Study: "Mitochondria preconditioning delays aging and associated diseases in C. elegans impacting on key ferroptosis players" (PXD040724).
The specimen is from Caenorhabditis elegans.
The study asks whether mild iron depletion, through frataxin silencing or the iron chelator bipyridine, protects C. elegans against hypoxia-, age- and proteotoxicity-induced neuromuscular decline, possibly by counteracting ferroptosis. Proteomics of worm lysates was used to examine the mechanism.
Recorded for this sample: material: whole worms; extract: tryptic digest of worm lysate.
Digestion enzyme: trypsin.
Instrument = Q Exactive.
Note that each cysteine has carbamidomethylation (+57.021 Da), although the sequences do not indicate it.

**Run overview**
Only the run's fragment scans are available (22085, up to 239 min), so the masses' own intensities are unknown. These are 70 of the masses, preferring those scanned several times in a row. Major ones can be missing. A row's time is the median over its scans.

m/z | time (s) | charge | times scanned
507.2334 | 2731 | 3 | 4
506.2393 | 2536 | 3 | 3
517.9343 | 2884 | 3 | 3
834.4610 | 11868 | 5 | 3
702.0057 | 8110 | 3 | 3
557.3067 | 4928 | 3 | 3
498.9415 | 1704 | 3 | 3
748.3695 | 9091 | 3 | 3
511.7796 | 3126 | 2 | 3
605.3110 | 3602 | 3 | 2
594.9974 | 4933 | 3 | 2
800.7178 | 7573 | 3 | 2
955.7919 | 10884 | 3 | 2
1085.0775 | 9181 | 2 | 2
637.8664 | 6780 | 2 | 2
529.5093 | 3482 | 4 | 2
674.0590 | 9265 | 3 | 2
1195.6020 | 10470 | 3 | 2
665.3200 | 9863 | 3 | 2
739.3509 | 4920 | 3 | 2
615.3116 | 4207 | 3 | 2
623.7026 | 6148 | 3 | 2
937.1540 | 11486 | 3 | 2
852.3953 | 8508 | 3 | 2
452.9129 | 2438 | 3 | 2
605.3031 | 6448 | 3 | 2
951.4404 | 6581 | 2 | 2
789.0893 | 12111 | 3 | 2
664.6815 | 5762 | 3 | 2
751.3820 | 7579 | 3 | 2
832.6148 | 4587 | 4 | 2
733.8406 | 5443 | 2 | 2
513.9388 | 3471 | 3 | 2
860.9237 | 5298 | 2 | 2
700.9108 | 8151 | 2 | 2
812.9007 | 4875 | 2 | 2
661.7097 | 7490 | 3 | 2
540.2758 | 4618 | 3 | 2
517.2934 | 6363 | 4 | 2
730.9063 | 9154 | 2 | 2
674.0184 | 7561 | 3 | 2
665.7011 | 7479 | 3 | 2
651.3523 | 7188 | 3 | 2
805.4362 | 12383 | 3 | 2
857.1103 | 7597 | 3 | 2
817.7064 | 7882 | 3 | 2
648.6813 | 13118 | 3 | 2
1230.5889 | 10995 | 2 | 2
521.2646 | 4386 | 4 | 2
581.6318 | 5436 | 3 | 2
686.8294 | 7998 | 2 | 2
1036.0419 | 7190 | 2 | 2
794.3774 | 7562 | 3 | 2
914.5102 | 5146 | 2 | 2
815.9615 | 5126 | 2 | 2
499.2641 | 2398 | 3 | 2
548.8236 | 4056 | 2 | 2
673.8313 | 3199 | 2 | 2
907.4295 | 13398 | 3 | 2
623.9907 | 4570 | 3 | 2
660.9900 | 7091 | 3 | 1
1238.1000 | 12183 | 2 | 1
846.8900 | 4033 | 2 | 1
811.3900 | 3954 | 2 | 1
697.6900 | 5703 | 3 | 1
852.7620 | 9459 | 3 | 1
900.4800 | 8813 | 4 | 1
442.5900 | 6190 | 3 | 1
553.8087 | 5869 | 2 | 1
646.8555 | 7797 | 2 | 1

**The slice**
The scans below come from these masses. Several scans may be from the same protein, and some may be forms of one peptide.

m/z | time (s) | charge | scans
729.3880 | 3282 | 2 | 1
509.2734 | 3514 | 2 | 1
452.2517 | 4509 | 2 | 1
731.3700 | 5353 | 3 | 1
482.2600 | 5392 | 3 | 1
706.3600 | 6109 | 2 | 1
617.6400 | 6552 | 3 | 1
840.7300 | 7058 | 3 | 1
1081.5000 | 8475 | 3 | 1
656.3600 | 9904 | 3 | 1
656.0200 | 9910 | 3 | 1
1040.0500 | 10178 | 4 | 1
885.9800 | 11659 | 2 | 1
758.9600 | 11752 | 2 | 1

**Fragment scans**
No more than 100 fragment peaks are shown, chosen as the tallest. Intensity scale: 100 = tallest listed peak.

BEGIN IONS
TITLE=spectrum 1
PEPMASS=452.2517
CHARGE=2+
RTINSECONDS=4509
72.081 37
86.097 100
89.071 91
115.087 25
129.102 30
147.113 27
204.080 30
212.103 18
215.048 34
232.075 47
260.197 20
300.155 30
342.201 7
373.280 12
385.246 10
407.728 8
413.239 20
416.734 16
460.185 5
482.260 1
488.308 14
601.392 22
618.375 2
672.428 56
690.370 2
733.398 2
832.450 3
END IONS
Sequence: ACAIDILK, confident
Source protein: Succinate dehydrogenase [ubiquinone] flavoprotein subunit, mitochondrial (sdha-1, Q09508)
Interpreted peaks: 147.11 (y1); 260.20 (y2); 373.28 (y3); 488.31 (y4); 601.39 (y5); 672.43 (y6); 416.73 (y7(2+)); 232.08 (b2); 129.10 (y1-18); 407.73 (y7-18(2+)); 204.08 (a2); 300.16 (int. AID); 342.20 (int. IDI); 413.24 (int. AIDI); 460.19 (int. CAID); 86.10 (L/I immonium)

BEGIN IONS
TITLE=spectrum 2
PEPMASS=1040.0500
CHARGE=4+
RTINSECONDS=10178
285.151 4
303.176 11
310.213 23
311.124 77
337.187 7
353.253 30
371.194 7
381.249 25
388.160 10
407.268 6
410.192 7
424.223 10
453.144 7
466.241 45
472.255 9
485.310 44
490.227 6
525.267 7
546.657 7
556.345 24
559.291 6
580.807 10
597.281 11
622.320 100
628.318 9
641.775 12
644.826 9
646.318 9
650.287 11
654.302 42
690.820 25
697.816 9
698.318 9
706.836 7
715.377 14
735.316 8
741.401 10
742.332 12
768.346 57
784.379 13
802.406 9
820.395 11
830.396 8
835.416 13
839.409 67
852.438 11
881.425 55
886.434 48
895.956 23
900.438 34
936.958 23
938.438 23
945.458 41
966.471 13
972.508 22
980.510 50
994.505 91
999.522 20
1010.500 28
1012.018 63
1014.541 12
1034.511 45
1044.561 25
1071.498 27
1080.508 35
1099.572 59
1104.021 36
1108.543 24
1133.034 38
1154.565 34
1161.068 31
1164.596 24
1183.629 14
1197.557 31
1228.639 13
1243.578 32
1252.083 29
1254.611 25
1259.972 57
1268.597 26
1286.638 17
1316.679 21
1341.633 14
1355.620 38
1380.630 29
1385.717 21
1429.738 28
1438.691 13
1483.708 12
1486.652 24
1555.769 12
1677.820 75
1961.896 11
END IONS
Sequence: LPGISETAMIFAGVDVTKEPIPVIPTVHYNMGGVPTNYK picked at isotope +1, probable
Source protein: Succinate dehydrogenase [ubiquinone] flavoprotein subunit, mitochondrial (sdha-1, Q09508)
Interpreted peaks: 424.22 (y3); 525.27 (y4); 622.32 (y5); 835.42 (y8); 966.47 (y9); 1080.51 (y10); 1243.58 (y11); 1380.63 (y12); 690.82 (y12(2+)); 1677.82 (y15); 839.41 (y15(2+)); 895.96 (y16(2+)); 852.44 (y23(3+)); 999.52 (y28(3+)); 381.25 (b4); 900.44 (b9); 980.51 (b19(2+)); 1183.63 (b23(2+)); 830.40 (y15-18(2+)); 936.96 (y17-17(2+)); 353.25 (a4); 310.21 (int. IPV); 371.19 (int. GVDV); 407.27 (int. PIPV)

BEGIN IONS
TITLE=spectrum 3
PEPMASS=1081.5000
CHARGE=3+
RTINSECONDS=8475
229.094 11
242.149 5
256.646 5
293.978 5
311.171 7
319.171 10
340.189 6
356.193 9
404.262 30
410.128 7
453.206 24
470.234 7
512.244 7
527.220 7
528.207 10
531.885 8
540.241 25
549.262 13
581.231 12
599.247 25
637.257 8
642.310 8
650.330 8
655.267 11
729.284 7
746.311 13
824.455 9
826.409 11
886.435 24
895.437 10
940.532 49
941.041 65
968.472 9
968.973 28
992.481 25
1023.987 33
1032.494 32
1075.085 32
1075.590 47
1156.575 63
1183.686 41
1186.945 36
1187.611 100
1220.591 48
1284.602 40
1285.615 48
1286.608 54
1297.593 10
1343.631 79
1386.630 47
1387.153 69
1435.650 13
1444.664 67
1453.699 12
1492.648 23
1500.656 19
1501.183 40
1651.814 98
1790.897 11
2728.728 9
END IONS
Sequence: AGINNSDMEFVQFHPTGIYGAGCLITEGSR picked at isotope +1, possible; or AGINN[+0.9840]SDMEFVQFHPTGIYGAGCLITEGSR, unlikely; or AGINNSDMEFVQ[+0.9840]FHPTGIYGAGCLITEGSR, unlikely; or AGIN[+0.9840]NSDMEFVQFHPTGIYGAGCLITEGSR, unlikely
Source protein: Succinate dehydrogenase [ubiquinone] flavoprotein subunit, mitochondrial (sdha-1, Q09508), if the peptide is right
Interpreted peaks (top candidate): 319.17 (y3); 549.26 (y5); 992.48 (y9); 642.31 (y12(2+)); 1453.70 (y14); 1651.81 (y16); 826.41 (y16(2+)); 968.47 (y18(2+)); 1032.49 (y19(2+)); 1285.62 (y23(2+)); 1386.63 (y25(2+)); 1500.66 (y27(2+)); 242.15 (b3); 356.19 (b4); 470.23 (b5); 886.44 (y17-17(2+)); 1023.99 (y19-17(2+)); 453.21 (b5-17); 540.24 (b6-17); 655.27 (b7-17); 1435.65 (b13-18); 968.97 (y18(2+) iso1)

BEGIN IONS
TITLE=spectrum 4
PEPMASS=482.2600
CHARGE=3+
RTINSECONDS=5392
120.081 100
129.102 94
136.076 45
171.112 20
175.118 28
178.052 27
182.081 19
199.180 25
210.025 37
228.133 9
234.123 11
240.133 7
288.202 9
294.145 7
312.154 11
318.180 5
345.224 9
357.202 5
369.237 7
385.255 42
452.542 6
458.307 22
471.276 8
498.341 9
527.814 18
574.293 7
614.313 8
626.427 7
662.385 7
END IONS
Sequence: NFELADEKIPLR, possible; or GRTFNQDQLPIR, possible
Source protein: Methionine aminopeptidase 2 (map-2, H1UBK1) (or a close relative), if the peptide is right
Interpreted peaks (top candidate): 175.12 (y1); 288.20 (y2); 385.26 (y3); 498.34 (y4); 626.43 (y5); 471.28 (y8(2+)); 527.81 (y9(2+)); 369.24 (y6-18(2+)); 234.12 (a2); 120.08 (F immonium)

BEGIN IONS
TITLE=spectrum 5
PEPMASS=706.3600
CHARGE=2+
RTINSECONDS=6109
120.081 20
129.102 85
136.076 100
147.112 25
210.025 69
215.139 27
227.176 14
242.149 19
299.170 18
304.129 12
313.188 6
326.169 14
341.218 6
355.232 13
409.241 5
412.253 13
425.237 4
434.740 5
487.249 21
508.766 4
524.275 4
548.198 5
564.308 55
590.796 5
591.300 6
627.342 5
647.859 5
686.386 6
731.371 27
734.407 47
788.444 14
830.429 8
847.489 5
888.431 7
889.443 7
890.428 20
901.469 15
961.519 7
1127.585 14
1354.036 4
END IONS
Sequence: ASYENLPLDVYK, confident
Source protein: Intracellular phospholipase A1 (ipla-1, G5EEM9)
Interpreted peaks: 147.11 (y1); 409.24 (y3); 524.28 (y4); 734.41 (y6); 847.49 (y7); 961.52 (y8); 888.43 (b8); 129.10 (y1-18); 304.13 (b3-18); 548.20 (b5-17); 326.17 (int. PLD); 425.24 (int. PLDV); 136.08 (Y immonium); 889.44 (b8 iso1)

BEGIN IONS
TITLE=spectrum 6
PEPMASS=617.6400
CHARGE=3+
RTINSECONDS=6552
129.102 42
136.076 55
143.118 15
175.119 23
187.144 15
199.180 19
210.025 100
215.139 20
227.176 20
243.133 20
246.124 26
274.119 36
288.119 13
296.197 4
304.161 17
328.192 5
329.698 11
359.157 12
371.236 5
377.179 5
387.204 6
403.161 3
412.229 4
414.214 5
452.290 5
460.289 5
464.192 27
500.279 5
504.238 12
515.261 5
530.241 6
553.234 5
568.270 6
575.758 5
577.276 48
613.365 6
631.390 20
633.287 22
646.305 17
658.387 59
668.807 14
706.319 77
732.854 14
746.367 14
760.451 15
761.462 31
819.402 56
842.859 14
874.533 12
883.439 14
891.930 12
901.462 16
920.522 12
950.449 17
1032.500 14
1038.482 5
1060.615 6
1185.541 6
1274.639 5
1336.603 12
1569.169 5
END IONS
Sequence: SWIKPGMTMIEICER, confident
Source protein: Methionine aminopeptidase 2 (map-2, H1UBK1)
Interpreted peaks: 175.12 (y1); 304.16 (y2); 464.19 (y3); 577.28 (y4); 706.32 (y5); 819.40 (y6); 950.45 (y7); 1336.60 (y11); 668.81 (y11(2+)); 732.85 (y12(2+)); 274.12 (b2); 387.20 (b3); 901.46 (b8); 1032.50 (b9); 1274.64 (b11); 246.12 (a2); 403.16 (int. EIC); 414.21 (int. KPGM)

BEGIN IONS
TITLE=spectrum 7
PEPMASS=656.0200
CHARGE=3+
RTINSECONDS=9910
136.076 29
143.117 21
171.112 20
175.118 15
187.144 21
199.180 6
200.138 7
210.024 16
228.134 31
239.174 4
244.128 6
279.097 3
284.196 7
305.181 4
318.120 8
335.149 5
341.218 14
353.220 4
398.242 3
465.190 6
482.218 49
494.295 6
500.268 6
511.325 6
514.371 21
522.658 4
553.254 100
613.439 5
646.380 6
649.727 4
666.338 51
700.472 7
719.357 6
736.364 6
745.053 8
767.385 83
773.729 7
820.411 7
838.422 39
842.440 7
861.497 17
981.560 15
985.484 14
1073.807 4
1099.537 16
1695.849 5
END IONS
Sequence: GLLNLIDKNFATLAFCR, probable
Source protein: Methionine aminopeptidase 2 (map-2, H1UBK1)
Interpreted peaks: 175.12 (y1); 335.15 (y2); 482.22 (y3); 553.25 (y4); 666.34 (y5); 767.39 (y6); 838.42 (y7); 985.48 (y8); 1099.54 (y9); 171.11 (b2); 284.20 (b3); 398.24 (b4); 511.33 (b5); 318.12 (y2-17); 465.19 (y3-17); 820.41 (y7-18); 494.30 (b5-17); 143.12 (a2); 200.14 (int. LN-28); 228.13 (int. LN); 244.13 (int. DK); 341.22 (int. LLN)

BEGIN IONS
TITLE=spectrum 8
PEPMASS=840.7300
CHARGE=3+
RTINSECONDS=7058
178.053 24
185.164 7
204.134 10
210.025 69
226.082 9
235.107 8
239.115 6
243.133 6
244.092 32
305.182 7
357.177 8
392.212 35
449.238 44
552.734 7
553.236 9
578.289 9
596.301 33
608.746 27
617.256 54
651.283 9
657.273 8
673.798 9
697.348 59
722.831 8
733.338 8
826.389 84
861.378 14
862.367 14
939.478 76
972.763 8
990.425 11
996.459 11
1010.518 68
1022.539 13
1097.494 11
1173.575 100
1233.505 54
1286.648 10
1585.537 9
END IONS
Sequence: GGEQTKMEENEIYAIETFGSTGK picked at isotope +1, confident
Source protein: Methionine aminopeptidase 2 (map-2, H1UBK1)
Interpreted peaks: 204.13 (y2); 305.18 (y3); 392.21 (y4); 449.24 (y5); 596.30 (y6); 697.35 (y7); 826.39 (y8); 939.48 (y9); 1010.52 (y10); 1173.58 (y11); 1286.65 (y12); 244.09 (b3); 861.38 (b8); 990.43 (b9); 552.73 (b10(2+)); 1233.51 (b11); 617.26 (b11(2+)); 673.80 (b12(2+)); 578.29 (y6-18); 226.08 (b3-18); 608.75 (b11-17(2+)); 235.11 (int. YA); 243.13 (int. EI); 357.18 (int. NEI); 553.24 (b10(2+) iso1)

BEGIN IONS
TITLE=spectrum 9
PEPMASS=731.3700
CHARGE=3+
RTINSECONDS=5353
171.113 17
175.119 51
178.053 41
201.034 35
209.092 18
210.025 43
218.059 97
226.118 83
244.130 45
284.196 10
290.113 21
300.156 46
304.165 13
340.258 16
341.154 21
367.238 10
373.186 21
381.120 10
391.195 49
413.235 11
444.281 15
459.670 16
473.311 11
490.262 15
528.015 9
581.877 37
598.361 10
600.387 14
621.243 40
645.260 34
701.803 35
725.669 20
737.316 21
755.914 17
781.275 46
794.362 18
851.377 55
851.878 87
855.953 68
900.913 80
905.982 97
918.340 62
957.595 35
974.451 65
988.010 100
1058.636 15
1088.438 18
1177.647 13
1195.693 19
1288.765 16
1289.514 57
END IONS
Sequence: GCYTAQWEHTILMRPTVK picked at isotope +1, likely; or GCYTAQ[+0.9840]WEHTILMRPTVK, unlikely
Source protein: Methionine aminopeptidase 2 (map-2, H1UBK1)
Interpreted peaks (top candidate): 444.28 (y4); 600.39 (y5); 957.60 (y8); 1058.64 (y9); 1195.69 (y10); 598.36 (y10(2+)); 755.91 (y12(2+)); 905.98 (y15(2+)); 218.06 (b2); 381.12 (b3)

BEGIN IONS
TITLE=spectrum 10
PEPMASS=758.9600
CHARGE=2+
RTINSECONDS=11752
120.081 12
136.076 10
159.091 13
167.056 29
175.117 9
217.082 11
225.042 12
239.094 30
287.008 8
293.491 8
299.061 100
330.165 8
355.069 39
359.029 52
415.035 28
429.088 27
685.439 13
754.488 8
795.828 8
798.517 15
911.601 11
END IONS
Sequence: SELYLILGNLLLR, confident
Source protein: CYtochrome P450 family (cyp-35a5, O44649)
Interpreted peaks: 175.12 (y1); 685.44 (y6); 798.52 (y7); 911.60 (y8); 217.08 (b2); 330.17 (b3); 136.08 (Y immonium)

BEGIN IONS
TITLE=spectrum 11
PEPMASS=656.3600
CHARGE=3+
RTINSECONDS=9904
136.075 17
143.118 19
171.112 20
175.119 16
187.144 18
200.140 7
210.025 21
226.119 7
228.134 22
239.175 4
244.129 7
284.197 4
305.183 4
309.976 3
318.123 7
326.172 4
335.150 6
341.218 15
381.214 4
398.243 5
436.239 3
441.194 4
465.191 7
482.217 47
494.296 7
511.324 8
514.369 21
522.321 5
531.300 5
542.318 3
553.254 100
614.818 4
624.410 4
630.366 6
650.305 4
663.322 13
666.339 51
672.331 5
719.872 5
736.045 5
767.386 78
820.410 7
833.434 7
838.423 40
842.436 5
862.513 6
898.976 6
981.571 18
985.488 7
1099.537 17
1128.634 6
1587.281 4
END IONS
Sequence: GLLNLIDKNFATLAFCR picked at isotope +1, probable
Source protein: Methionine aminopeptidase 2 (map-2, H1UBK1)
Interpreted peaks: 175.12 (y1); 335.15 (y2); 482.22 (y3); 553.25 (y4); 666.34 (y5); 767.39 (y6); 838.42 (y7); 985.49 (y8); 1099.54 (y9); 171.11 (b2); 284.20 (b3); 398.24 (b4); 511.32 (b5); 624.41 (b6); 981.57 (b9); 1128.63 (b10); 318.12 (y2-17); 465.19 (y3-17); 820.41 (y7-18); 663.32 (y11-17(2+)); 381.21 (b4-17); 494.30 (b5-17); 143.12 (a2); 200.14 (int. LN-28); 228.13 (int. LN); 244.13 (int. DK); 341.22 (int. LLN)

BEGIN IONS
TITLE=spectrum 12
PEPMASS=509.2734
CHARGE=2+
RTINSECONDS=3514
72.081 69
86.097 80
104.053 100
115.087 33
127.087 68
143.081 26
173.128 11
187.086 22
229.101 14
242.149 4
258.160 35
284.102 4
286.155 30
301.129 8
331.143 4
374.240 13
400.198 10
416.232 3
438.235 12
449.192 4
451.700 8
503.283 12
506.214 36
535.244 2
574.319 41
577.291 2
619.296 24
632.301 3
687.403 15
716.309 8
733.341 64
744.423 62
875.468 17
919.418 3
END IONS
Sequence: AAMGLAEGGLK, confident
Source protein: Succinate dehydrogenase [ubiquinone] flavoprotein subunit, mitochondrial (sdha-1, Q09508)
Interpreted peaks: 374.24 (y4); 503.28 (y5); 574.32 (y6); 687.40 (y7); 744.42 (y8); 875.47 (y9); 438.24 (y9(2+)); 143.08 (b2); 331.14 (b4); 115.09 (a2); 242.15 (int. GLA); 86.10 (L/I immonium); 104.05 (M immonium)
Apparently also in the isolation window: VWNLGNCR (2+), giving 286.16 (b2); 400.20 (b3); 449.19 (y3); 506.21 (y4); 619.30 (y5); 733.34 (y6); 919.42 (y7)

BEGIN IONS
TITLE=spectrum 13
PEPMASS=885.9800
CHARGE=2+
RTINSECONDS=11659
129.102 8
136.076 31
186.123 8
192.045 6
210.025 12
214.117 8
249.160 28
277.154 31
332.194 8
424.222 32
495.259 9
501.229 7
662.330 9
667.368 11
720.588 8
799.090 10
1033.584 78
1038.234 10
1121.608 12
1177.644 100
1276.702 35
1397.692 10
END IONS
Sequence: YLFAVGSPLGVFLTMR, probable
Source protein: Intracellular phospholipase A1 (ipla-1, G5EEM9)
Interpreted peaks: 1033.58 (y9); 1177.64 (y11); 1276.70 (y12); 277.15 (b2); 424.22 (b3); 495.26 (b4); 249.16 (a2); 332.19 (int. LFA); 136.08 (Y immonium)

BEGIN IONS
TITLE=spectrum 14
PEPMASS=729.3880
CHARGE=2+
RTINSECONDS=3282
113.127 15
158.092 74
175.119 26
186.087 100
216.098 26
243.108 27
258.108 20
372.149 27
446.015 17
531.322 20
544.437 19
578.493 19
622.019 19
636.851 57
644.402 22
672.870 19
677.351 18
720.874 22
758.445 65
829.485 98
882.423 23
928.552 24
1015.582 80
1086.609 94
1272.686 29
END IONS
Sequence: NAGEASVANIDKLR, confident
Source protein: Succinate dehydrogenase [ubiquinone] flavoprotein subunit, mitochondrial (sdha-1, Q09508)
Interpreted peaks: 175.12 (y1); 531.32 (y4); 644.40 (y5); 758.45 (y6); 829.49 (y7); 928.55 (y8); 1015.58 (y9); 1086.61 (y10); 1272.69 (y12); 636.85 (y12(2+)); 186.09 (b2); 243.11 (b3); 372.15 (b4); 158.09 (a2); 720.87 (p-17(2+)); 258.11 (int. AGE)

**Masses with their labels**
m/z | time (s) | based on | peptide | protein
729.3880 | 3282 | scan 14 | NAGEASVANIDKLR | sdha-1
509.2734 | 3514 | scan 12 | AAMGLAEGGLK | sdha-1
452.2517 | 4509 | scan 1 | ACAIDILK | sdha-1
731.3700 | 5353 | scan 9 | GCYTAQWEHTILMRPTVK picked at isotope +1 (uncertain) | map-2
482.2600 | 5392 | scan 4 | NFELADEKIPLR (uncertain) | map-2 (or a close relative), if the peptide is right
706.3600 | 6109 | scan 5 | ASYENLPLDVYK | ipla-1
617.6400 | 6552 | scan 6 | SWIKPGMTMIEICER | map-2
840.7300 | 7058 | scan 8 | GGEQTKMEENEIYAIETFGSTGK picked at isotope +1 | map-2
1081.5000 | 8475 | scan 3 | AGINNSDMEFVQFHPTGIYGAGCLITEGSR picked at isotope +1 (only a guess) | sdha-1, if the peptide is right
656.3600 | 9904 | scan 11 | GLLNLIDKNFATLAFCR picked at isotope +1 | map-2
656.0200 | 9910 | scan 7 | GLLNLIDKNFATLAFCR | map-2
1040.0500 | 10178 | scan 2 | LPGISETAMIFAGVDVTKEPIPVIPTVHYNMGGVPTNYK picked at isotope +1 | sdha-1
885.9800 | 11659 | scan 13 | YLFAVGSPLGVFLTMR | ipla-1
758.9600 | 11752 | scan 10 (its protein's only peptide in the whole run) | SELYLILGNLLLR | cyp-35a5 (rests on one peptide)

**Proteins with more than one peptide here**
- Scans 1, 2, 12 and 14: 4 peptides of Succinate dehydrogenase [ubiquinone] flavoprotein subunit, mitochondrial (sdha-1, Q09508). These scans cover residues 57-67, 361-399, 448-455 and 469-482 of its 646 residues. Scan 3 may belong here too.
- Scans 5 and 13: 2 peptides of Intracellular phospholipase A1 (ipla-1, G5EEM9). These scans cover residues 570-585 and 642-653 of its 840 residues.
- Scans 6, 7, 8, 9 and 11: 4 peptides of Methionine aminopeptidase 2 (map-2, H1UBK1). These scans cover residues 173-187, 337-359, 391-407 and 442-459 of its 468 residues. Scan 4 may belong here too.